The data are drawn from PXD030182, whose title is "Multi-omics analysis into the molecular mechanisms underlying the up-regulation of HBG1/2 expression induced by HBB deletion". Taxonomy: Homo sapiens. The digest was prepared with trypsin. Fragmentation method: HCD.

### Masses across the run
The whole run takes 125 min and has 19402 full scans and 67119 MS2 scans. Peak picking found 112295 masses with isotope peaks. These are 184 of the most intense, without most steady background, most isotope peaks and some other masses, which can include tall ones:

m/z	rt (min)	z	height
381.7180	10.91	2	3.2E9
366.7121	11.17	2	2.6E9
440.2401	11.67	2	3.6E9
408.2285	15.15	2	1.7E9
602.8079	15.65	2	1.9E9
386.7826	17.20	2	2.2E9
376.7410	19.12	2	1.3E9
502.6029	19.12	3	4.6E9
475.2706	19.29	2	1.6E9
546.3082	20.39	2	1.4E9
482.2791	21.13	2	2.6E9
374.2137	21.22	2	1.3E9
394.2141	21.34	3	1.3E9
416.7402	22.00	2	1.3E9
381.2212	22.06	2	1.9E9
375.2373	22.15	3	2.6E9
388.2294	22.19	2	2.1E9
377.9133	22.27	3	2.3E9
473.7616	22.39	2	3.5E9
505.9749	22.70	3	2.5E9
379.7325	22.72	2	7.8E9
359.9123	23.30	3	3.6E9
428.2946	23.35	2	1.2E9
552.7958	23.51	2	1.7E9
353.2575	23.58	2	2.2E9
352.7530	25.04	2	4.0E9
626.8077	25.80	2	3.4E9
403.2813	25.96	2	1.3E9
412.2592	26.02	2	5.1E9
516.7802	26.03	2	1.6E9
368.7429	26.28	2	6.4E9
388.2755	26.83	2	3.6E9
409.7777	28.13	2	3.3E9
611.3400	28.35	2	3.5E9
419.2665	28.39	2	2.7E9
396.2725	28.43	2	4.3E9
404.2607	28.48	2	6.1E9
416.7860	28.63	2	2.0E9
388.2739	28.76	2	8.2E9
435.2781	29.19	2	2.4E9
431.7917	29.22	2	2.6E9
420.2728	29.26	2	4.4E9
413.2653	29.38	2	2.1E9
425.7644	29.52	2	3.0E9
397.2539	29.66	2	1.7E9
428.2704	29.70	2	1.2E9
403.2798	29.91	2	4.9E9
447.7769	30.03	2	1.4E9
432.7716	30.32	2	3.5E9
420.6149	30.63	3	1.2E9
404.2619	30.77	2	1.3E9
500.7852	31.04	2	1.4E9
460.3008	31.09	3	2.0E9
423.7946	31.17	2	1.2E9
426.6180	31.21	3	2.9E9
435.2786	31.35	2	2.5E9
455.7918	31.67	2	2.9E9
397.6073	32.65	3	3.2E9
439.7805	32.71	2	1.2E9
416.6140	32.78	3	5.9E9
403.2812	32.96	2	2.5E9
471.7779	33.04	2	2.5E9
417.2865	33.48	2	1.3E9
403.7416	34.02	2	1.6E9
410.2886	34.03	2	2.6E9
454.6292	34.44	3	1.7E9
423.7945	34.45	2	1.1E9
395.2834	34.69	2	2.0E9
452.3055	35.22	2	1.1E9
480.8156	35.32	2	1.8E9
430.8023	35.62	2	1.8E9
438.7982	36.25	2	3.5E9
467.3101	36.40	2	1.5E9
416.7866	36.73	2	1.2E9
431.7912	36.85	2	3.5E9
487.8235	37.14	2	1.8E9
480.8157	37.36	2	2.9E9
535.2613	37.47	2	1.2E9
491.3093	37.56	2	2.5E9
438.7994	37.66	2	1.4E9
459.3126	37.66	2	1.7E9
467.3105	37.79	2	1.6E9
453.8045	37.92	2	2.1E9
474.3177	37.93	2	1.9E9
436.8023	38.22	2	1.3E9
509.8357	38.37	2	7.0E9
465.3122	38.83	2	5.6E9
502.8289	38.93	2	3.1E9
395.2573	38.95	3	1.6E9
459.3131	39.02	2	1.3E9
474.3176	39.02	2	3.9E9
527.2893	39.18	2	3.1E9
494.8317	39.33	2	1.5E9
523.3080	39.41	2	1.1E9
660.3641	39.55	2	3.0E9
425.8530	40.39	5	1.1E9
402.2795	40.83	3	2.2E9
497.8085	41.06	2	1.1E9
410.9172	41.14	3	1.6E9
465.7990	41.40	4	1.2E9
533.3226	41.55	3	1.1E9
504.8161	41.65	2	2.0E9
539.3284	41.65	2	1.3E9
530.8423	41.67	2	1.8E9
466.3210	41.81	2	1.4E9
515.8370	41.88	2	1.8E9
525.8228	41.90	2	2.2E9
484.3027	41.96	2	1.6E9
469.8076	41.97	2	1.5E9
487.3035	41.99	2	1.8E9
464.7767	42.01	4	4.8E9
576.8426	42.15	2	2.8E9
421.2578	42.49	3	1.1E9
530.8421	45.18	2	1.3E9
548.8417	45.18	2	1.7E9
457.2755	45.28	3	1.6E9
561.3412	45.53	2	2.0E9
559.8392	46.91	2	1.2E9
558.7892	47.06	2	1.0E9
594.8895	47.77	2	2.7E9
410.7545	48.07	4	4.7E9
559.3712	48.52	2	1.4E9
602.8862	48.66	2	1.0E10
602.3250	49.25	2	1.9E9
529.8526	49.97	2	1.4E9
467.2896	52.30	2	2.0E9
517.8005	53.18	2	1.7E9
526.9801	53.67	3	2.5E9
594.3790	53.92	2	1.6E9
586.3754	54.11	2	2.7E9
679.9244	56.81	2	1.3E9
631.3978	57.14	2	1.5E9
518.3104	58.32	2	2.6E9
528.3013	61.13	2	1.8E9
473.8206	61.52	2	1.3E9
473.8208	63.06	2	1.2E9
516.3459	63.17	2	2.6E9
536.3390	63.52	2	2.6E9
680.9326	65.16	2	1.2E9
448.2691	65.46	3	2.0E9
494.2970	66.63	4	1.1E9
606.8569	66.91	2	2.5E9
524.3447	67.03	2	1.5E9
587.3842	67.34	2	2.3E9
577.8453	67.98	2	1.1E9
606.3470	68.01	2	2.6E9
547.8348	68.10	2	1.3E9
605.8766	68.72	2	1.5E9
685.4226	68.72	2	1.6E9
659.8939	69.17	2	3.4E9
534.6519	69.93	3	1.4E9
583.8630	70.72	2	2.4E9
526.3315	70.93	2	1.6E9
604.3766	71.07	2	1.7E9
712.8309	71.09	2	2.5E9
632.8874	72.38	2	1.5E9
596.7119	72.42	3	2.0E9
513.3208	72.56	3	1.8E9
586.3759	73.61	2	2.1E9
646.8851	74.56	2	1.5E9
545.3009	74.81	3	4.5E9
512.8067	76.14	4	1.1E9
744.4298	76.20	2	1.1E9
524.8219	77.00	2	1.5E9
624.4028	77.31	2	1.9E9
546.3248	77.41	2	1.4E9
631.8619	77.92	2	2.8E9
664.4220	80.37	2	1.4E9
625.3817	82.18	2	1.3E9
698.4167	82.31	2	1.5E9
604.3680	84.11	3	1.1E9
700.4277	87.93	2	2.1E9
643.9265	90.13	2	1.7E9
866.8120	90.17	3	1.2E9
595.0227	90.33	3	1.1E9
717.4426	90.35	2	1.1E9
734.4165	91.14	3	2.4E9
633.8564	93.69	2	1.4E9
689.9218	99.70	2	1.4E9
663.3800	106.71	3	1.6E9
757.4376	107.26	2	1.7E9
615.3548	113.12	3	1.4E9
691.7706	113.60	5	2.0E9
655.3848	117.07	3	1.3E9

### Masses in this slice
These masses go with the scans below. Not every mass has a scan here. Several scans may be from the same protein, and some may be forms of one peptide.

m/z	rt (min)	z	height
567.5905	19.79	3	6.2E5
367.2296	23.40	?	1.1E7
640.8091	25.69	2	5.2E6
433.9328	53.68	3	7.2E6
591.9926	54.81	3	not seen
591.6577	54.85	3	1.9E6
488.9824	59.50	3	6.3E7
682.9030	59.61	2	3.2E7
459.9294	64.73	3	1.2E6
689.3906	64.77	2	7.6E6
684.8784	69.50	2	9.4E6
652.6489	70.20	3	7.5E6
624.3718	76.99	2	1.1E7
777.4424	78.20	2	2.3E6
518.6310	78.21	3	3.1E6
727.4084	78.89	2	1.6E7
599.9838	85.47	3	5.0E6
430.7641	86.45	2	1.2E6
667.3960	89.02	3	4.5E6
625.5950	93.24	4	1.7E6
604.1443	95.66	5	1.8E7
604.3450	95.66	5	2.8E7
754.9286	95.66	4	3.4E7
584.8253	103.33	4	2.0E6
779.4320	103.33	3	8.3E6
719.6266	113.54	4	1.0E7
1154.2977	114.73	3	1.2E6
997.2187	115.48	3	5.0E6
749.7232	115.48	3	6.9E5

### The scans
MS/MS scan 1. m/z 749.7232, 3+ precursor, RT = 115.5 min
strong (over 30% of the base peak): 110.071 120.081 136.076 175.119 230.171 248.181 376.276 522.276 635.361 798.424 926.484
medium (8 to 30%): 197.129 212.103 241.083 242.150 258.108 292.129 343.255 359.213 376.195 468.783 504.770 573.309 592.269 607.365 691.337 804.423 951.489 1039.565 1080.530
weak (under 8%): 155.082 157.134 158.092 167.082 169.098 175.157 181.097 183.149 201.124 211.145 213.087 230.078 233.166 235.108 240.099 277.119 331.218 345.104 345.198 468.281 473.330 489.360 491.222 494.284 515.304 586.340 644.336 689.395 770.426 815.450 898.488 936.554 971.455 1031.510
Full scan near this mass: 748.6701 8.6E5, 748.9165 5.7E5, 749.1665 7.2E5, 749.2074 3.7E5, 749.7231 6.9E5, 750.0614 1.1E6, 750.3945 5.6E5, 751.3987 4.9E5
Labelled peaks: immonium F at 120.081 | immonium Y at 136.076 | y1-NH3 at 158.092 | y1 at 175.119 | int. VT at 201.124 | int. DN at 230.078 | cleaved tag at 230.171 | int. QE-H2O at 240.099 | int. QL at 242.150 | int. QE at 258.108 | int. EF at 277.119 | int. YQ at 292.129 | a1 at 331.218 | b1 at 359.213 | y3 at 376.195 | y4 at 491.222 | a2 at 494.284 | b2 at 522.276 | y5 at 592.269 | a3 at 607.365 | b3 at 635.361 | y6 at 691.337 | a4 at 770.426 | b4 at 798.424 | y7 at 804.423 | a5 at 898.488 | b5 at 926.484 | y8 at 951.489 | b6 at 1039.565 | y9 at 1080.530
Sequence: (tmt)-EYLYQLQEFLVTDNSR
Assignment confidence: very strong, 99%
Source protein: Serine/threonine-protein phosphatase 4 regulatory subunit 1 (PPP4R1, Q8TF05)

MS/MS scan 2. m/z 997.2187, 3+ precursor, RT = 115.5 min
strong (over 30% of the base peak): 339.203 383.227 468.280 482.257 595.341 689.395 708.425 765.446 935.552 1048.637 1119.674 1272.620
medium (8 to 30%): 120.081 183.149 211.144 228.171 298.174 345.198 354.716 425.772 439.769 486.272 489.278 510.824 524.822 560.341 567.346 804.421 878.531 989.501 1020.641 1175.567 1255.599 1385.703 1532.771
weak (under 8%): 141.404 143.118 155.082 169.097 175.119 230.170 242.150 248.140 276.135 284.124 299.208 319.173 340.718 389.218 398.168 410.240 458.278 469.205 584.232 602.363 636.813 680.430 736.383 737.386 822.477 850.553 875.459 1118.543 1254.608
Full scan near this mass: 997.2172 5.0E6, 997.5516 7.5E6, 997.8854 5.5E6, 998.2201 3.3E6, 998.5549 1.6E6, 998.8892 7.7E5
Labelled peaks: immonium F at 120.081 | int. PG at 155.082 | int. AP at 169.097 | y1 at 175.119 | int. PL-CO at 183.149 | int. PL at 211.144 | cleaved tag at 230.170 | int. LQ at 242.150 | int. QF-CO at 248.140 | int. QF at 276.135 | int. PGE at 284.124 | b3++ at 298.174 | y3 at 319.173 | int. PLQ at 339.203 | b1 at 345.198 | b4++ at 354.716 | b5++ at 383.227 | int. LQF at 389.218 | int. PGEN at 398.168 | int. APLQ at 410.240 | b6++ at 439.769 | b7++ at 468.280 | int. PGENA at 469.205 | b2 at 482.257 | int. PLQF at 486.272 | y5 at 489.278 | b8++ at 524.822 | b9++ at 560.341 | a3 at 567.346 | int. PGENAD at 584.232 | b3 at 595.341 | y6 at 602.363 | y13++ at 636.813 | a4 at 680.430 | y7 at 689.395 | b4 at 708.425 | b5 at 765.446 | y8 at 804.421 | y9 at 875.459 | b6 at 878.531 | b7 at 935.552 | y10 at 989.501 | a8 at 1020.641 | b8 at 1048.637 | y11 at 1118.543 | b9 at 1119.674 | y12 at 1175.567 | y13-H2O at 1254.608 | y13-NH3 at 1255.599 | y13 at 1272.620 | y14 at 1385.703 | y15 at 1532.771
Sequence: (tmt)-DHLIGIGIAPLQFLPGENADSLGLSGR
Assignment confidence: very strong, 99%
Source protein: Iron-responsive element-binding protein 2 (IREB2, P48200)

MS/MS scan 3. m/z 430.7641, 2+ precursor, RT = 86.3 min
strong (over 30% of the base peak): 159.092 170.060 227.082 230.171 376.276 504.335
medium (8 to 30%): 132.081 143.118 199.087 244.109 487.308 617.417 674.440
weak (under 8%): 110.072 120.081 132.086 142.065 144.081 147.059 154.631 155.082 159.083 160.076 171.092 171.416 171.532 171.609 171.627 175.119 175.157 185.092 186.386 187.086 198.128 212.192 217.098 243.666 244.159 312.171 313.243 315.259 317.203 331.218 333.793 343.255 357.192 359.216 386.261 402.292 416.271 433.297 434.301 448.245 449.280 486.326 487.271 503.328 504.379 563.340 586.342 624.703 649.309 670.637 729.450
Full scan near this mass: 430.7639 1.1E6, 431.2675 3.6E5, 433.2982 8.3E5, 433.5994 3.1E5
Labelled peaks: no assignments
Sequence: unknown

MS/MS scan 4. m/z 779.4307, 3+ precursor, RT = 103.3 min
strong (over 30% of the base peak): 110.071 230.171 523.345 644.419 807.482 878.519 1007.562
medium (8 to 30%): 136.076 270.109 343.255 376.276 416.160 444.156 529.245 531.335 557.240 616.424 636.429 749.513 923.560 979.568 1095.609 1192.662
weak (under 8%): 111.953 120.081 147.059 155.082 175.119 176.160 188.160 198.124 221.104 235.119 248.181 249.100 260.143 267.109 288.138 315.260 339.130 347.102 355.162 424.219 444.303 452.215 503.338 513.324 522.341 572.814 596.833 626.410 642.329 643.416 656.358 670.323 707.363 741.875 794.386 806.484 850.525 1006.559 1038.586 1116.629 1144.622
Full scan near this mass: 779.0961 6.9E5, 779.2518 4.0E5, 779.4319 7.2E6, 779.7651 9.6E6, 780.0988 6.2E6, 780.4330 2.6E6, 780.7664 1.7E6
Labelled peaks: immonium H at 110.071 | immonium F at 120.081 | immonium Y at 136.076 | int. PG at 155.082 | cleaved tag at 230.171 | int. HP at 235.119 | int. EH-H2O at 249.100 | int. C[+71.0371]L-CO at 260.143 | int. EH at 267.109 | int. PGD at 270.109 | int. C[+71.0371]L at 288.138 | a1 at 315.260 | b1 at 343.255 | int. GDC[+71.0371] at 347.102 | y1 at 376.276 | int. PGDC[+71.0371] at 444.156 | b2 at 444.303 | a3 at 503.338 | b3-H2O at 513.324 | y2 at 523.345 | b3 at 531.335 | int. PGDC[+71.0371]L at 557.240 | b8++ at 572.814 | y8++ at 596.833 | a4 at 616.424 | b4-H2O at 626.410 | y3 at 636.429 | b4 at 644.419 | y9-H2O++ at 656.358 | int. PGDC[+71.0371]LI at 670.323 | b11++ at 707.363 | y4 at 749.513 | b12++ at 794.386 | b5 at 807.482 | a6 at 850.525 | b6 at 878.519 | y5 at 923.560 | a7 at 979.568 | b7 at 1007.562 | y6 at 1038.586 | y7 at 1095.609 | a8 at 1116.629 | b8 at 1144.622 | y8 at 1192.662
Sequence: [+229.1629]-LTSLYAEHPGDC[+71.0371]LIFK[+229.1629]
Assignment confidence: strong, 90%
Source protein: Mitotic spindle assembly checkpoint protein MAD1 (MAD1L1, Q9Y6D9)

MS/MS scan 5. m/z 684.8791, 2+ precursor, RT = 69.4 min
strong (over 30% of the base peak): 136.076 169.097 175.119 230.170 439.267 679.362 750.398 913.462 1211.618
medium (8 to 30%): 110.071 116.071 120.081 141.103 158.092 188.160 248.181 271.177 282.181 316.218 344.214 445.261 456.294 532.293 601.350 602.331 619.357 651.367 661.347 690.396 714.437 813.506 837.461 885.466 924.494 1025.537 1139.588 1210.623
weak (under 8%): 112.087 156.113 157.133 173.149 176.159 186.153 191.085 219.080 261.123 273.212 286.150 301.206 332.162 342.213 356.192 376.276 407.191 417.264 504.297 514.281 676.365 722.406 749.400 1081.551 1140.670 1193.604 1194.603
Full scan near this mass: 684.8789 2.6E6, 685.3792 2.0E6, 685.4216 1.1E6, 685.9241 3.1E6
Labelled peaks: immonium R-NH3 at 112.087 | immonium F at 120.081 | immonium Y at 136.076 | int. PA-CO at 141.103 | y1-NH3 at 158.092 | int. PA at 169.097 | y1 at 175.119 | cleaved tag at 230.170 | int. YP at 261.123 | y2-NH3 at 271.177 | int. PAI at 282.181 | a1 at 316.218 | int. AYP at 332.162 | y3-NH3 at 342.213 | b1 at 344.214 | int. TSFA at 407.191 | a2 at 417.264 | y4-NH3 at 439.267 | b2 at 445.261 | y4 at 456.294 | a3 at 504.297 | b3-H2O at 514.281 | b3 at 532.293 | y5-NH3 at 602.331 | y5 at 619.357 | a4 at 651.367 | b4-H2O at 661.347 | precursor-NH3++ at 676.365 | b4 at 679.362 | y6 at 690.396 | a5 at 722.406 | b5 at 750.398 | y7 at 837.461 | a6 at 885.466 | b6 at 913.462 | y8 at 924.494 | y9 at 1025.537 | b8 at 1081.551
Sequence: (tmt)-NTSFAYPAIR
Assignment confidence: very strong, 99%
Source protein: Small ribosomal subunit protein mS29 (DAP3, P51398)

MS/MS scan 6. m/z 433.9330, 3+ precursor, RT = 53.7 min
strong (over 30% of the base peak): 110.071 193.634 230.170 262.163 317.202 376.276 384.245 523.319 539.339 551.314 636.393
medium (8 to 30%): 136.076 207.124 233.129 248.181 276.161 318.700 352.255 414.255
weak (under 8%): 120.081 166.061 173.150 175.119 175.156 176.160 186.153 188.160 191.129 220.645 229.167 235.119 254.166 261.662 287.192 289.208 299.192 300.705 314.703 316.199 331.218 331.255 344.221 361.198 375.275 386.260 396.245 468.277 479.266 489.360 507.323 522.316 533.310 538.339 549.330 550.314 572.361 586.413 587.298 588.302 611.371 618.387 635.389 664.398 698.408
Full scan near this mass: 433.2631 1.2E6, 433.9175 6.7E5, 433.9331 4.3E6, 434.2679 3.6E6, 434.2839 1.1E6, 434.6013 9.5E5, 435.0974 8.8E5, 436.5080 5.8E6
Labelled peaks: immonium H at 110.071 | immonium Y at 136.076 | int. PH-CO at 207.124 | cleaved tag at 230.170 | int. PH at 235.119 | y2-NH3++ at 261.662 | b3++ at 276.161 | a1 at 289.208 | b1 at 317.202 | y3++ at 318.700 | y1 at 376.276 | a2 at 386.260 | b2-H2O at 396.245 | b2 at 414.255 | y2-NH3 at 522.316 | a3 at 523.319 | y2 at 539.339 | b3 at 551.314 | y3 at 636.393 | b4 at 664.398
Sequence: (tmt)-SPHIPYK(tmt)
Assignment confidence: very strong, 99%
Source protein: Ubiquitin carboxyl-terminal hydrolase 22 (USP22, Q9UPT9)

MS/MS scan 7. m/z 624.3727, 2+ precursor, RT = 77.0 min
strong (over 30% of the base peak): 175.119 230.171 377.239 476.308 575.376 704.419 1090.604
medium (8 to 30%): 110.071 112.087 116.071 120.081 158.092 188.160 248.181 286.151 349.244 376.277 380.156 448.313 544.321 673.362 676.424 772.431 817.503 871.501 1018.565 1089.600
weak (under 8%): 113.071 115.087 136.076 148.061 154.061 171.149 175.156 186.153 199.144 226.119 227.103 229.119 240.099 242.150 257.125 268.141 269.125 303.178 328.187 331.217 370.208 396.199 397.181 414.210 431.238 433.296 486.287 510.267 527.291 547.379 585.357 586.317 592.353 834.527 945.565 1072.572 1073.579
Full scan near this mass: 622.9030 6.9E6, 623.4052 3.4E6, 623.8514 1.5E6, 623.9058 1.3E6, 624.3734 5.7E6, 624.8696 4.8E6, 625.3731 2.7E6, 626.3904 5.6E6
Labelled peaks: immonium R-NH3 at 112.087 | immonium F at 120.081 | y1-NH3 at 158.092 | int. VV-CO at 171.149 | y1 at 175.119 | int. VV at 199.144 | int. VE at 229.119 | cleaved tag at 230.171 | int. LQ at 242.150 | int. QQ at 257.125 | y2-NH3 at 286.151 | y2 at 303.178 | int. VVE at 328.187 | a1 at 349.244 | int. LQQ at 370.208 | b1 at 377.239 | y3-NH3 at 414.210 | y3 at 431.238 | a2 at 448.313 | b2 at 476.308 | y4-NH3 at 527.291 | y4 at 544.321 | a3 at 547.379 | b3 at 575.376 | y5 at 673.362 | a4 at 676.424 | b4 at 704.419 | y6 at 772.431 | b5 at 817.503 | y7 at 871.501 | b6 at 945.565
Sequence: (tmt)-FVVELQQR
Assignment confidence: very strong, 99%
Source protein: Mitotic spindle assembly checkpoint protein MAD1 (MAD1L1, Q9Y6D9)

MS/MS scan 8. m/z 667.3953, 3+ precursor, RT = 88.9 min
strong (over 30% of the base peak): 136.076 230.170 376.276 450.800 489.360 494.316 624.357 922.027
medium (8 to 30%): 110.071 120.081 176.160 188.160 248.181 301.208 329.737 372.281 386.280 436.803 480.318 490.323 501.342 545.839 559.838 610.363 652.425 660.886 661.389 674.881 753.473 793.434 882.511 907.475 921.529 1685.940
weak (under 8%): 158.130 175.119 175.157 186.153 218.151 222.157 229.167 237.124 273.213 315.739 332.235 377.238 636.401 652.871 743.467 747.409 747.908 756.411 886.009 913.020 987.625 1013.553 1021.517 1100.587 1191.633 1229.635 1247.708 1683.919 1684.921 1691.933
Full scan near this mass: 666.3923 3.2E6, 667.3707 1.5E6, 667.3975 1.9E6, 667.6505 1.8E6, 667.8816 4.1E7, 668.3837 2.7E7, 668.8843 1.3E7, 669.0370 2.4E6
Labelled peaks: immonium Y at 136.076 | cleaved tag at 230.170 | a1 at 273.213 | b1 at 301.208 | b2++ at 329.737 | y1 at 376.276 | y4++ at 377.238 | b3++ at 386.280 | b4++ at 450.800 | y2 at 489.360 | b5++ at 494.316 | b6++ at 559.838 | b7++ at 624.357 | y3 at 652.425 | precursor-H2O+++ at 661.389 | b8++ at 674.881 | b9-H2O++ at 747.409 | b9-NH3++ at 747.908 | y4 at 753.473 | b9++ at 756.411 | y5 at 882.511 | b5 at 987.625 | y6 at 1013.553 | y7 at 1100.587 | y8 at 1229.635 | b7 at 1247.708
Sequence: (tmt)-AK(tmt)LESMETYLK(tmt)
Assignment confidence: very strong, 99%
Source protein: Iron-responsive element-binding protein 2 (IREB2, P48200)

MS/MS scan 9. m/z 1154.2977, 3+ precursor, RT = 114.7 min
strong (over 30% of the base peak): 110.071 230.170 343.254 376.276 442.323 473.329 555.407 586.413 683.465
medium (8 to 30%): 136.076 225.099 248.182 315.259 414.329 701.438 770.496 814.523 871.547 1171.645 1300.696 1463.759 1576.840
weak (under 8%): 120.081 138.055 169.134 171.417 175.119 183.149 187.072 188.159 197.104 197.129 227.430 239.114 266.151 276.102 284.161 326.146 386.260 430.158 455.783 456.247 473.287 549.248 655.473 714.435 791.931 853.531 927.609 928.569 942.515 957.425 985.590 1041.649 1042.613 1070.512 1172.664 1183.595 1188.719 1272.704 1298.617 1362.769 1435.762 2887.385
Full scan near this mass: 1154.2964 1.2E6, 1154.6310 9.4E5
Labelled peaks: immonium H at 110.071 | immonium F at 120.081 | immonium Y at 136.076 | int. PV-CO at 169.134 | int. GE at 187.072 | int. SH-CO at 197.104 | int. PV at 197.129 | int. SH at 225.099 | cleaved tag at 230.170 | int. HT at 239.114 | int. PVS-H2O at 266.151 | int. TC[+71.0371] at 276.102 | int. PVS at 284.161 | a1 at 315.259 | int. SHT at 326.146 | b1 at 343.254 | y1 at 376.276 | a2 at 414.329 | b2 at 442.323 | int. NLLD at 456.247 | y2 at 473.329 | int. C[+71.0371]FNL at 549.248 | b3 at 555.407 | y3 at 586.413 | a4 at 655.473 | b4 at 683.465 | y4 at 701.438 | b5 at 770.496 | y11-H2O++ at 791.931 | y5 at 814.523 | b6-H2O at 853.531 | b6 at 871.547 | y6 at 927.609 | b7 at 928.569 | y14++ at 942.515 | b8 at 985.590 | y7 at 1041.649 | b9 at 1042.613 | b10 at 1171.645 | y8 at 1188.719 | a11 at 1272.704 | b11 at 1300.696 | y9 at 1362.769 | a12 at 1435.762 | b12 at 1463.759 | b13 at 1576.840
Sequence: [+229.1629]-LVIQSTGGGEEYLPVSHTC[+71.0371]FNLLDLPK[+229.1629] selected as M+1
Assignment confidence: strong, 90%
Source protein: Probable E3 ubiquitin-protein ligase HERC4 (HERC4, Q5GLZ8)

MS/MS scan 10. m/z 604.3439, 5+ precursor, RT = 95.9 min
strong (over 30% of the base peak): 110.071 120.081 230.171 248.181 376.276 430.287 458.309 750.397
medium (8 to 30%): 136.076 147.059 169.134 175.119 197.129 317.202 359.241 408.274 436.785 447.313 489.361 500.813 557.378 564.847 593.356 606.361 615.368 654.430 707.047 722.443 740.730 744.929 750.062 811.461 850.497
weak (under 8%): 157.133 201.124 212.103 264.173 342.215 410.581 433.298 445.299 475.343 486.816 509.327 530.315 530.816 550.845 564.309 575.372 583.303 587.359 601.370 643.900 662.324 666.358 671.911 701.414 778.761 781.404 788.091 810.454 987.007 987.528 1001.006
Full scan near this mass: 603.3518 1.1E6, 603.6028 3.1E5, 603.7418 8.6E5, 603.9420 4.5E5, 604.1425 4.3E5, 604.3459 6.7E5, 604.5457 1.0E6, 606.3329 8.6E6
Labelled peaks: immonium H at 110.071 | immonium F at 120.081 | cleaved tag at 230.171 | y1 at 376.276 | b3++ at 408.274 | y2-NH3 at 430.287 | b4++ at 436.785 | y2 at 447.313 | b5++ at 500.813 | b6++ at 564.847 | y3 at 575.372 | b7-H2O++ at 606.361 | b7++ at 615.368 | b8++ at 671.911 | y4 at 722.443 | y11++ at 781.404 | y5 at 850.497
Sequence: [+229.1629]-K[+229.1629]IDGQQTIIAC[+71.0371]IESHQFQAK[+229.1629] selected as M+1
Assignment confidence: strong, 90%
Source protein: F-actin-capping protein subunit alpha-2 (CAPZA2, P47755)

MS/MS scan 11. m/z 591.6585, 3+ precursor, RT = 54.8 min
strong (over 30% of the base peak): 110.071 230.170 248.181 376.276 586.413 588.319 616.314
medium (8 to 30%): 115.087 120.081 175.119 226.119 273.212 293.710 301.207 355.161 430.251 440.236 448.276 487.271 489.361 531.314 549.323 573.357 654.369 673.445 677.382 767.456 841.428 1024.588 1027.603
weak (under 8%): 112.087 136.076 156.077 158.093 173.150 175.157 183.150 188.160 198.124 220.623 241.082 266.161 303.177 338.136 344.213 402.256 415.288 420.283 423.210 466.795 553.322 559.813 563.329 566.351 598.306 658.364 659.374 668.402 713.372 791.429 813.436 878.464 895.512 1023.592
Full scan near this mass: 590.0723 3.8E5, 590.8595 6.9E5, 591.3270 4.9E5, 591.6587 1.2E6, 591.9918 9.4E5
Labelled peaks: immonium H at 110.071 | immonium R-NH3 at 112.087 | immonium F at 120.081 | y1-NH3 at 158.093 | y1 at 175.119 | y3++ at 220.623 | cleaved tag at 230.170 | a1 at 273.212 | b1 at 301.207 | y2 at 303.177 | a2 at 420.283 | y3-NH3 at 423.210 | y3 at 440.236 | b2 at 448.276 | b3-H2O at 531.314 | b3 at 549.323 | y4 at 553.322 | y5 at 654.369 | b4-H2O at 659.374 | b4 at 677.382 | y6 at 767.456 | b5 at 791.429 | b6 at 878.464 | y7 at 895.512
Sequence: (tmt)-AFTQNSQLTLHQR
Assignment confidence: very strong, 99%
Source protein: Zinc finger protein 420 (ZNF420, Q8TAQ5)

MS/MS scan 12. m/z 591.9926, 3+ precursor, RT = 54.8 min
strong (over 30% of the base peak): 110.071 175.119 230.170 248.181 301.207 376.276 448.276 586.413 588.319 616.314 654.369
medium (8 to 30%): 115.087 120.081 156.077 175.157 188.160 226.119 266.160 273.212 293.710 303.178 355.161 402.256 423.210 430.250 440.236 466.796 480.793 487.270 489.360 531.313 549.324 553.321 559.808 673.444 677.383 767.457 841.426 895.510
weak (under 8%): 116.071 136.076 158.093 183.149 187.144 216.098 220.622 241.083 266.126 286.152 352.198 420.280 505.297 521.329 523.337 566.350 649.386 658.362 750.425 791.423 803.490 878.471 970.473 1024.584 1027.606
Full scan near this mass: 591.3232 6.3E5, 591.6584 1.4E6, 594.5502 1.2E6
Labelled peaks: immonium H at 110.071 | immonium F at 120.081 | y1-NH3 at 158.093 | y1 at 175.119 | y3++ at 220.622 | cleaved tag at 230.170 | a1 at 273.212 | y2-NH3 at 286.152 | b1 at 301.207 | y2 at 303.178 | int. TLH at 352.198 | a2 at 420.280 | y3-NH3 at 423.210 | y3 at 440.236 | b2 at 448.276 | a3 at 521.329 | b3-H2O at 531.313 | b3 at 549.324 | y4 at 553.321 | a4 at 649.386 | y5 at 654.369 | b4 at 677.383 | y6-NH3 at 750.425 | y6 at 767.457 | b5 at 791.423 | y7 at 895.510
Sequence: (tmt)-AFTQNSQLTLHQR selected as M+1
Assignment confidence: very strong, 99%
Source protein: Zinc finger protein 420 (ZNF420, Q8TAQ5)

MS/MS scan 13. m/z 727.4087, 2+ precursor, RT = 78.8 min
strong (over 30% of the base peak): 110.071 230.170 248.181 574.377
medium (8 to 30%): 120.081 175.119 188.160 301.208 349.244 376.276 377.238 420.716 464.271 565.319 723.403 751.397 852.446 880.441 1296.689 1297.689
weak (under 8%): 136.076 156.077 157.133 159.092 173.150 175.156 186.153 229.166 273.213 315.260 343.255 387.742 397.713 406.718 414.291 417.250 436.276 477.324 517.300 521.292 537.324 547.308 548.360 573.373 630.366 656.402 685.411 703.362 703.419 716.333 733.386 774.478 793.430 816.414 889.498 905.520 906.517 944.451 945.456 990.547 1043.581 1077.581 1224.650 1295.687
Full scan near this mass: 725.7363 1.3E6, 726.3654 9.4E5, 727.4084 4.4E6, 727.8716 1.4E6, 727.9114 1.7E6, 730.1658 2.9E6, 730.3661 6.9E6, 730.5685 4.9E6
Labelled peaks: immonium F at 120.081 | immonium W at 159.092 | cleaved tag at 230.170 | a1 at 349.244 | y1 at 376.276 | b1 at 377.238 | a2 at 436.276 | b2 at 464.271 | y2 at 477.324 | a3 at 537.324 | b3-H2O at 547.308 | b3 at 565.319 | y3 at 574.377 | y4-H2O at 685.411 | y4 at 703.419 | a4 at 723.403 | b4-H2O at 733.386 | b4 at 751.397 | a5 at 852.446 | b5 at 880.441 | y5 at 889.498 | y6 at 990.547 | y7 at 1077.581
Sequence: (tmt)-FSTWEPTK(tmt)
Assignment confidence: very strong, 99%
Source protein: Ubiquitin carboxyl-terminal hydrolase 22 (USP22, Q9UPT9)

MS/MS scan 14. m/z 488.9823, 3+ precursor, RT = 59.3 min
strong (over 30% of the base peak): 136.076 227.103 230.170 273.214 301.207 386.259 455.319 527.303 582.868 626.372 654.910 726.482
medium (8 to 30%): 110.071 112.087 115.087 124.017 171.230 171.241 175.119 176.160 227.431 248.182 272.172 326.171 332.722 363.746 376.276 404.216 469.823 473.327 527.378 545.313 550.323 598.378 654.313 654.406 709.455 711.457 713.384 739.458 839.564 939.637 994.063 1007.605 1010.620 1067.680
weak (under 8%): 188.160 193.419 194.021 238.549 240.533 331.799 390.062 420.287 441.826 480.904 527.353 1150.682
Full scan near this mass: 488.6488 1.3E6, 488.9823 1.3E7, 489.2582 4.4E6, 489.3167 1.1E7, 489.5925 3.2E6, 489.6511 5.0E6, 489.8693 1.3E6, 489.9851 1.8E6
Labelled peaks: immonium R-NH3 at 112.087 | y1 at 175.119 | int. PE at 227.103 | cleaved tag at 230.170 | y2 at 272.172 | a1 at 273.214 | b1 at 301.207 | int. PEV at 326.171 | y4++ at 363.746 | y5++ at 420.287 | int. PK(tmt) at 455.319 | y6++ at 469.823 | b3 at 527.303 | y8++ at 582.868 | a4 at 598.378 | b4 at 626.372 | y4-NH3 at 709.455 | a5 at 711.457 | y4 at 726.482 | b5 at 739.458 | y5 at 839.564 | y7 at 1067.680
Sequence: (tmt)-APEVLPK(tmt)PR
Assignment confidence: very strong, 99%
Source protein: Cytochrome c oxidase subunit 6C (COX6C, P09669)

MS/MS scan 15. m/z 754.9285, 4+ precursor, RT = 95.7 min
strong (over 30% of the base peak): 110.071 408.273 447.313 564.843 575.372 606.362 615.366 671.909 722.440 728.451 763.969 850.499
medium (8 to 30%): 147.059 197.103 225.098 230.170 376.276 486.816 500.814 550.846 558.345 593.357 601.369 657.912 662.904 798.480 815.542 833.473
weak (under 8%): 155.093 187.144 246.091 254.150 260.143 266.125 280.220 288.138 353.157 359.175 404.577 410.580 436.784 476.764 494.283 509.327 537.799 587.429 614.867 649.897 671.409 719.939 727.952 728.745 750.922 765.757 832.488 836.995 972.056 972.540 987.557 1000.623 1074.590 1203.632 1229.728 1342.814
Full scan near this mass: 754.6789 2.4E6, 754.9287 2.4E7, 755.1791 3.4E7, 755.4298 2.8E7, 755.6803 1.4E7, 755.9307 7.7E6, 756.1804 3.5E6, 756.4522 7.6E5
Labelled peaks: immonium H at 110.071 | int. SH-CO at 197.103 | int. SH at 225.098 | cleaved tag at 230.170 | int. AC[+71.0371] at 246.091 | int. C[+71.0371]I-CO at 260.143 | int. HQ at 266.125 | int. C[+71.0371]I at 288.138 | int. SHQ at 353.157 | int. IAC[+71.0371] at 359.175 | y1 at 376.276 | b3++ at 408.273 | b4++ at 436.784 | y2 at 447.313 | y6++ at 494.283 | b5++ at 500.814 | y7++ at 537.799 | y3-NH3 at 558.345 | b6++ at 564.843 | y3 at 575.372 | b1 at 587.429 | b7-H2O++ at 606.362 | b7++ at 615.366 | b8-H2O++ at 662.904 | b8++ at 671.909 | b9-NH3++ at 719.939 | y4 at 722.440 | b9++ at 728.451 | b10++ at 763.969 | b16+++ at 765.757 | b3 at 815.542 | y5-NH3 at 833.473 | y5 at 850.499 | b13++ at 972.056 | y6 at 987.557 | b5 at 1000.623 | y7 at 1074.590 | y8 at 1203.632 | b7 at 1229.728 | b8 at 1342.814
Sequence: [+229.1629]-K[+229.1629]IDGQQTIIAC[+71.0371]IESHQFQAK[+229.1629]
Assignment confidence: strong, 90%
Source protein: F-actin-capping protein subunit alpha-2 (CAPZA2, P47755)

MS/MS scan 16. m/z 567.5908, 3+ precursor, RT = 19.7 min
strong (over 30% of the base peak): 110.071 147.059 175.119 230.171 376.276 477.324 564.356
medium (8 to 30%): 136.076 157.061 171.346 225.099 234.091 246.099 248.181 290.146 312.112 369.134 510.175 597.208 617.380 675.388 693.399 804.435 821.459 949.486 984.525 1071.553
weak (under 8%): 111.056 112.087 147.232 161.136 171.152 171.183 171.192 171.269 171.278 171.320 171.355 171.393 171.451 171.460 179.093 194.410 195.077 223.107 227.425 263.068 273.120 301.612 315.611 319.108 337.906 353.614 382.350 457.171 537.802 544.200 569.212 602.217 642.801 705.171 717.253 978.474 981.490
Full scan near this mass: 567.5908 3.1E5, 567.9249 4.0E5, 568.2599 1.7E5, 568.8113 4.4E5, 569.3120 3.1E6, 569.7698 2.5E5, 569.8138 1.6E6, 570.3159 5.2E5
Labelled peaks: immonium H at 110.071 | immonium Y at 136.076 | a1 at 147.059 | int. HS at 225.099 | cleaved tag at 230.171 | a2 at 234.091 | int. C[+71.0371]H at 312.112 | b5++ at 315.611 | b3 at 319.108 | int. GC[+71.0371]H at 369.134 | y1 at 376.276 | y2 at 477.324 | y3 at 564.356 | b9++ at 569.212 | y4-H2O at 675.388 | y4 at 693.399 | b6 at 717.253 | y5-NH3 at 804.435 | y5 at 821.459 | y6 at 984.525 | y7 at 1071.553
Sequence: C[+71.0371]SGC[+71.0371]HSYQESTK[+229.1629]
Assignment confidence: strong, 90%
Source protein: Ubiquitin carboxyl-terminal hydrolase 22 (USP22, Q9UPT9)

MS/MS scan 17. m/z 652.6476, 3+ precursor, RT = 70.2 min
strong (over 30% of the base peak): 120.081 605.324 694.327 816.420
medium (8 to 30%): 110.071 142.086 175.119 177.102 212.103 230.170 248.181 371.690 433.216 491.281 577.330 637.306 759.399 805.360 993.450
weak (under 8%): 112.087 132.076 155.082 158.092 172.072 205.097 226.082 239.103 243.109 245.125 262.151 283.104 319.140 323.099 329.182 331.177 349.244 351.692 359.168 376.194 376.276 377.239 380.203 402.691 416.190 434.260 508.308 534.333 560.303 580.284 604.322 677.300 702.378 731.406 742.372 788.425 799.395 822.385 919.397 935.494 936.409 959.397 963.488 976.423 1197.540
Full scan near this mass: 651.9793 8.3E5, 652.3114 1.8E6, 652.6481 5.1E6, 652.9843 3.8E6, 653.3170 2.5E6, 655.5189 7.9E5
Labelled peaks: immonium R-NH3 at 112.087 | immonium F at 120.081 | int. PG at 155.082 | y1-NH3 at 158.092 | int. GN at 172.072 | y1 at 175.119 | int. GF-CO at 177.102 | int. GF at 205.097 | int. NP at 212.103 | cleaved tag at 230.170 | int. NQ at 243.109 | y2-NH3 at 245.125 | y2 at 262.151 | int. FGN at 319.140 | a1 at 349.244 | y3-NH3 at 359.168 | y3 at 376.194 | b1 at 377.239 | y8-H2O++ at 402.691 | y4-NH3 at 416.190 | y4 at 433.216 | b2 at 434.260 | b3 at 491.281 | a4 at 577.330 | y5 at 580.284 | b4 at 605.324 | y6 at 637.306 | y7-NH3 at 677.300 | y7 at 694.327 | b5 at 702.378 | a6 at 731.406 | b6-NH3 at 742.372 | b6 at 759.399 | a7 at 788.425 | b7-NH3 at 799.395 | y8-NH3 at 805.360 | b7 at 816.420 | y8 at 822.385 | y9-NH3 at 919.397 | a8 at 935.494 | b8 at 963.488 | y10-NH3 at 976.423 | y10 at 993.450 | y12 at 1197.540
Sequence: (tmt)-FGGNPGGFGNQGGFGNSR
Assignment confidence: very strong, 99%
Source protein: TAR DNA-binding protein 43 (TARDBP, Q13148)

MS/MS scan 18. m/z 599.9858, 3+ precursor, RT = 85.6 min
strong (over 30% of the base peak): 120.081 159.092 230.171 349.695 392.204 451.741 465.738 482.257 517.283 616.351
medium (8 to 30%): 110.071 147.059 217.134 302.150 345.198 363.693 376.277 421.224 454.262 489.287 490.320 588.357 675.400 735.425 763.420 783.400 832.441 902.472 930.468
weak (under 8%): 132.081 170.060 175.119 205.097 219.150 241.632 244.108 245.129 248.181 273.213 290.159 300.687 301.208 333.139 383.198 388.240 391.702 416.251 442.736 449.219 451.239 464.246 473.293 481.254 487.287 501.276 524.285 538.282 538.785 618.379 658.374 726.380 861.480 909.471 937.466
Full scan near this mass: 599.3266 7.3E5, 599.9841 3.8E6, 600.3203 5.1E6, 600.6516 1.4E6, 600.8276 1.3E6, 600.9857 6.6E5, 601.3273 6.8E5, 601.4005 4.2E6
Labelled peaks: immonium F at 120.081 | immonium W at 159.092 | cleaved tag at 230.171 | a1 at 273.213 | b1 at 301.208 | y1 at 376.277 | b2 at 388.240 | y2-NH3 at 473.293 | a3 at 489.287 | y2 at 490.320 | b3 at 517.283 | a4 at 588.357 | b4 at 616.351 | y3 at 618.379 | y4-NH3 at 658.374 | y4 at 675.400 | a5 at 735.425 | b5 at 763.420 | y5 at 861.480 | a6 at 909.471 | b6 at 937.466
Sequence: [+229.1629]-ASEVFC[+71.0371]WGQNK[+229.1629]
Assignment confidence: strong, 90%
Source protein: Probable E3 ubiquitin-protein ligase HERC4 (HERC4, Q5GLZ8)

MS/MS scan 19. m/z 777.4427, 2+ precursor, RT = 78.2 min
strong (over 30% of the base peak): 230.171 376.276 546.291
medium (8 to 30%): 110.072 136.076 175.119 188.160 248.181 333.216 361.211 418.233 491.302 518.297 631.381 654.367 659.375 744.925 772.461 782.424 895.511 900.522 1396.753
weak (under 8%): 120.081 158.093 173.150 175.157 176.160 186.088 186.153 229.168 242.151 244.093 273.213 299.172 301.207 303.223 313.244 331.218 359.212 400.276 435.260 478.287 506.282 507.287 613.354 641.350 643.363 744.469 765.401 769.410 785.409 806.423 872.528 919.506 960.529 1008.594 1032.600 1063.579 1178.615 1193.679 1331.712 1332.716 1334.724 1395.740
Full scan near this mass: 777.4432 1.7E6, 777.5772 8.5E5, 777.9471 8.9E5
Labelled peaks: immonium Y at 136.076 | int. GQ-CO at 158.093 | int. GQ at 186.088 | cleaved tag at 230.171 | int. QI at 242.151 | int. GQI at 299.172 | a1 at 333.216 | b1 at 361.211 | y1 at 376.276 | b2 at 418.233 | y2 at 491.302 | a3 at 518.297 | b3 at 546.291 | a4 at 631.381 | y3 at 654.367 | b4 at 659.375 | a5 at 744.469 | y4-NH3 at 765.401 | b5 at 772.461 | y4 at 782.424 | a6 at 872.528 | y5 at 895.511 | b6 at 900.522 | y6 at 1008.594 | b7 at 1063.579 | b8 at 1178.615 | y8 at 1193.679
Sequence: (tmt)-MGQIIQYDK(tmt)
Assignment confidence: very strong, 99%
Source protein: Probable E3 ubiquitin-protein ligase HERC4 (HERC4, Q5GLZ8)

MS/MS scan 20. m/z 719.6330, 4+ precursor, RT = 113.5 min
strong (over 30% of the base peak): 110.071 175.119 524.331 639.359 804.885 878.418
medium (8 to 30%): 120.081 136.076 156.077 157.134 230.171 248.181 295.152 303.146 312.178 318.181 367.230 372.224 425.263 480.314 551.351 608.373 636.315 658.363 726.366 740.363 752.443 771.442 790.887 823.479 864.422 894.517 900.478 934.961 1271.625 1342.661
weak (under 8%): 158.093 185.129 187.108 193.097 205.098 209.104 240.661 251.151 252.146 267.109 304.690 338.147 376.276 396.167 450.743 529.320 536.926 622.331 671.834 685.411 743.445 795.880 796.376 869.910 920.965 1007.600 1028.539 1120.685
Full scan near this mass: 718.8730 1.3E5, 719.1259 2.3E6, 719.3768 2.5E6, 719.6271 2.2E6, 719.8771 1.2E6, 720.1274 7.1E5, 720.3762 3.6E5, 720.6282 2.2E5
Labelled peaks: immonium H at 110.071 | immonium F at 120.081 | immonium Y at 136.076 | int. LA-CO at 157.134 | y1-NH3 at 158.093 | y1 at 175.119 | int. LA at 185.129 | int. AH at 209.104 | cleaved tag at 230.171 | b2++ at 240.661 | int. LH at 251.151 | int. HE at 267.109 | y2-NH3 at 295.152 | b4++ at 304.690 | y2 at 312.178 | int. AHE at 338.147 | b1 at 367.230 | y3 at 425.263 | b6++ at 450.743 | b2 at 480.314 | y4 at 524.331 | b12+++ at 536.926 | b3 at 551.351 | b4 at 608.373 | y5-NH3 at 622.331 | b9++ at 636.315 | y5 at 639.359 | b10++ at 671.834 | b11++ at 740.363 | a5 at 743.445 | y6 at 752.443 | b5 at 771.442 | b12-H2O++ at 795.880 | b12-NH3++ at 796.376 | b12++ at 804.885 | y7 at 823.479 | b13-NH3++ at 869.910 | b13++ at 878.418 | y8 at 894.517 | b6 at 900.478 | b14++ at 934.961 | y9 at 1007.600 | b7 at 1028.539 | y10 at 1120.685 | b9 at 1271.625 | b10 at 1342.661
Sequence: (tmt)-HLAGYEQQDAHEFLIAALDVLHR
Assignment confidence: very strong, 99%
Source protein: Ubiquitin carboxyl-terminal hydrolase 22 (USP22, Q9UPT9)

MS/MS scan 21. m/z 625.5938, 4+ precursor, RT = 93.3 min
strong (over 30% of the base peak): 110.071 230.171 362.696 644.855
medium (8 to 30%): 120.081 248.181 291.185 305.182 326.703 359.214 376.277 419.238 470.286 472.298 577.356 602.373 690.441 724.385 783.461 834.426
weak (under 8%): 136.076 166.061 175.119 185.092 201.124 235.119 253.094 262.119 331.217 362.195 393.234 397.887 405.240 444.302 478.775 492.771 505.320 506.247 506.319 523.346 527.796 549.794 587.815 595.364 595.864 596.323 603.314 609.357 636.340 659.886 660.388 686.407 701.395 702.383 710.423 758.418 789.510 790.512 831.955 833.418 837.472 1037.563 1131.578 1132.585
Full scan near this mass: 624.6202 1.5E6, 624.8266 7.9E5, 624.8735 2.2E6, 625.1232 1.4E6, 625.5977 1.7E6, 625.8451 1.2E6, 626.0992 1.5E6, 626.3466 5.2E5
Labelled peaks: immonium H at 110.071 | immonium F at 120.081 | immonium Y at 136.076 | cleaved tag at 230.171 | int. PH at 235.119 | int. HD at 253.094 | int. FN at 262.119 | b3++ at 305.182 | a1 at 331.217 | b1 at 359.214 | b4++ at 362.696 | y1 at 376.277 | y7+++ at 397.887 | b5++ at 419.238 | a2 at 444.302 | y5++ at 470.286 | b2 at 472.298 | b6++ at 492.771 | int. PHDR at 506.247 | y2-NH3 at 506.319 | y2 at 523.346 | y6++ at 527.796 | b7++ at 549.794 | y7-NH3++ at 587.815 | y7++ at 596.323 | b3 at 609.357 | y8-NH3++ at 636.340 | y8++ at 644.855 | y3 at 686.407 | y9++ at 701.395 | b4 at 724.385 | y10++ at 758.418 | y4 at 783.461 | y11++ at 831.955 | b5 at 837.472 | y6-NH3 at 1037.563
Sequence: (tmt)-ELHDLFNLPHDRPYFK(tmt)
Assignment confidence: very strong, 99%
Source protein: Ufm1-specific protease 2 (UFSP2, Q9NUQ7)

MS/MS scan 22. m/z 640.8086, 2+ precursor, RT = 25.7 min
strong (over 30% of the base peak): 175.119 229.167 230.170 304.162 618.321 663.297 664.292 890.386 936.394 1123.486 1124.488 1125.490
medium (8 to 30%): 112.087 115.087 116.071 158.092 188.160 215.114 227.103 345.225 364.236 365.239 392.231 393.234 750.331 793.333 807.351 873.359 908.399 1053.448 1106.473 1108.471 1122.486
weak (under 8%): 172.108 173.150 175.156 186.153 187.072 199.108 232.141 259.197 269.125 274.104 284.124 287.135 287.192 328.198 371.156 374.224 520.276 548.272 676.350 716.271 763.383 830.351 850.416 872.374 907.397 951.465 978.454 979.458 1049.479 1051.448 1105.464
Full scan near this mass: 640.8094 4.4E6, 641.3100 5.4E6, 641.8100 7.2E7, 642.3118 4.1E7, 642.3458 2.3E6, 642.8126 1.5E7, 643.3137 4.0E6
Labelled peaks: immonium R-NH3 at 112.087 | y1-NH3 at 158.092 | y1 at 175.119 | y2-NH3 at 215.114 | cleaved tag at 230.170 | y2 at 232.141 | a1 at 259.197 | int. SGE at 274.104 | b1 at 287.192 | y3-NH3 at 328.198 | y3 at 345.225 | b2 at 374.224 | a3 at 520.276 | b3 at 548.272 | y6 at 618.321 | b4 at 663.297 | b5 at 750.331 | b6 at 807.351 | y8 at 907.397 | a7 at 908.399 | b7 at 936.394 | b8 at 1049.479
Sequence: [+229.1629]-GSC[+71.0371]DSGELGR
Assignment confidence: strong, 90%
Source protein: Iron-responsive element-binding protein 2 (IREB2, P48200)
Probable second peptide in the scan: (tmt)-YPEGSSEER (2+), giving y2 at 304.162 | y6 at 664.292 | b4 at 676.350 | b5 at 763.383 | y7 at 793.333 | b6 at 850.416 | y8 at 890.386 | b7 at 979.458

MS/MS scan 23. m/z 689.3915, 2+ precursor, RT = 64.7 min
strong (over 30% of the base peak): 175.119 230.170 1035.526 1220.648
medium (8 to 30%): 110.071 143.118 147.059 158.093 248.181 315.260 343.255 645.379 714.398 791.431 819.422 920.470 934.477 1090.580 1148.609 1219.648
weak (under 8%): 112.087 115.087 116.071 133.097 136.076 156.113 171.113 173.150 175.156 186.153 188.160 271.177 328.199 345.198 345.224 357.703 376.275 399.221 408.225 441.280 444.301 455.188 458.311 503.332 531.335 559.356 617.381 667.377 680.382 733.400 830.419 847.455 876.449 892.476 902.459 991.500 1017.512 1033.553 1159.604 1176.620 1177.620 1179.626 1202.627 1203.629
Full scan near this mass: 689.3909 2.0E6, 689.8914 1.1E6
Labelled peaks: immonium R-NH3 at 112.087 | int. IG-CO at 143.118 | y1-NH3 at 158.093 | int. IG at 171.113 | y1 at 175.119 | cleaved tag at 230.170 | y2-NH3 at 271.177 | a1 at 315.260 | y3-NH3 at 328.199 | b1 at 343.255 | y3 at 345.224 | y4-NH3 at 441.280 | b2 at 444.301 | y4 at 458.311 | a3 at 503.332 | b3 at 531.335 | y5 at 559.356 | a4 at 617.381 | b4 at 645.379 | precursor-H2O++ at 680.382 | y6 at 733.400 | a5 at 791.431 | b5 at 819.422 | y7-NH3 at 830.419 | y7 at 847.455 | a6 at 892.476 | b6-H2O at 902.459 | b6 at 920.470 | y8 at 934.477 | y9-H2O at 1017.512 | b7 at 1033.553 | y9 at 1035.526 | b8 at 1090.580
Sequence: [+229.1629]-ITSNC[+71.0371]TIGLR
Assignment confidence: strong, 90%
Source protein: Ubiquitin carboxyl-terminal hydrolase 22 (USP22, Q9UPT9)

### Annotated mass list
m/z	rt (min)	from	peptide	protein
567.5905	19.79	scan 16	C[+71.0371]SGC[+71.0371]HSYQESTK[+229.1629]	USP22
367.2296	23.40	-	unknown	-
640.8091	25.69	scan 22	[+229.1629]-GSC[+71.0371]DSGELGR	IREB2
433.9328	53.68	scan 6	(tmt)-SPHIPYK(tmt)	USP22
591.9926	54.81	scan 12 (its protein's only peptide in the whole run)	(tmt)-AFTQNSQLTLHQR selected as M+1	ZNF420 (rests on one peptide)
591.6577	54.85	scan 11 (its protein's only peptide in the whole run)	(tmt)-AFTQNSQLTLHQR	ZNF420 (rests on one peptide)
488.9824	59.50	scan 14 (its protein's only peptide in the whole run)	(tmt)-APEVLPK(tmt)PR	COX6C (rests on one peptide)
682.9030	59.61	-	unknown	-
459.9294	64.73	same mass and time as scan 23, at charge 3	[+229.1629]-ITSNC[+71.0371]TIGLR	USP22
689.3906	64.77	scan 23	[+229.1629]-ITSNC[+71.0371]TIGLR	USP22
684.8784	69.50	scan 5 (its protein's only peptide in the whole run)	(tmt)-NTSFAYPAIR	DAP3 (rests on one peptide)
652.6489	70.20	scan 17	(tmt)-FGGNPGGFGNQGGFGNSR	TARDBP
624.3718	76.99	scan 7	(tmt)-FVVELQQR	MAD1L1
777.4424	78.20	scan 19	(tmt)-MGQIIQYDK(tmt)	HERC4
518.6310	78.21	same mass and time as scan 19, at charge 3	(tmt)-MGQIIQYDK(tmt)	HERC4
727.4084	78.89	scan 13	(tmt)-FSTWEPTK(tmt)	USP22
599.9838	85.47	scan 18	[+229.1629]-ASEVFC[+71.0371]WGQNK[+229.1629]	HERC4
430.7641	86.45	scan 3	unknown	-
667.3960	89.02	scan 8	(tmt)-AK(tmt)LESMETYLK(tmt)	IREB2
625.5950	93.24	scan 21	(tmt)-ELHDLFNLPHDRPYFK(tmt)	UFSP2
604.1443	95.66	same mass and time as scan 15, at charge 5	[+229.1629]-K[+229.1629]IDGQQTIIAC[+71.0371]IESHQFQAK[+229.1629]	CAPZA2
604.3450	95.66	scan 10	[+229.1629]-K[+229.1629]IDGQQTIIAC[+71.0371]IESHQFQAK[+229.1629] selected as M+1	CAPZA2
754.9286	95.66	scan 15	[+229.1629]-K[+229.1629]IDGQQTIIAC[+71.0371]IESHQFQAK[+229.1629]	CAPZA2
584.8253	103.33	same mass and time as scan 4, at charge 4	[+229.1629]-LTSLYAEHPGDC[+71.0371]LIFK[+229.1629]	MAD1L1
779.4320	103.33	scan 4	[+229.1629]-LTSLYAEHPGDC[+71.0371]LIFK[+229.1629]	MAD1L1
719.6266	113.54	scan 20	(tmt)-HLAGYEQQDAHEFLIAALDVLHR	USP22
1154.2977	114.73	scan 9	[+229.1629]-LVIQSTGGGEEYLPVSHTC[+71.0371]FNLLDLPK[+229.1629] selected as M+1	HERC4
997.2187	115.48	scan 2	(tmt)-DHLIGIGIAPLQFLPGENADSLGLSGR	IREB2
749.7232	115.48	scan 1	(tmt)-EYLYQLQEFLVTDNSR	PPP4R1

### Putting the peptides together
- Scans 2, 8 and 22: 3 peptides of Iron-responsive element-binding protein 2 (IREB2, P48200). These scans cover residues 176-185, 403-413 and 881-907 of its 963 residues.
- Scans 4 and 7: 2 peptides of Mitotic spindle assembly checkpoint protein MAD1 (MAD1L1, Q9Y6D9). These scans cover residues 337-344 and 651-666 of its 718 residues.
- Scans 6, 13, 16, 20 and 23: 5 peptides of Ubiquitin carboxyl-terminal hydrolase 22 (USP22, Q9UPT9). These scans cover residues 145-152, 167-176, 237-243, 254-276 and 383-394 of its 525 residues.
- Scans 9, 18 and 19: 3 peptides of Probable E3 ubiquitin-protein ligase HERC4 (HERC4, Q5GLZ8). These scans cover residues 155-165, 607-615 and 1007-1033 of its 1057 residues.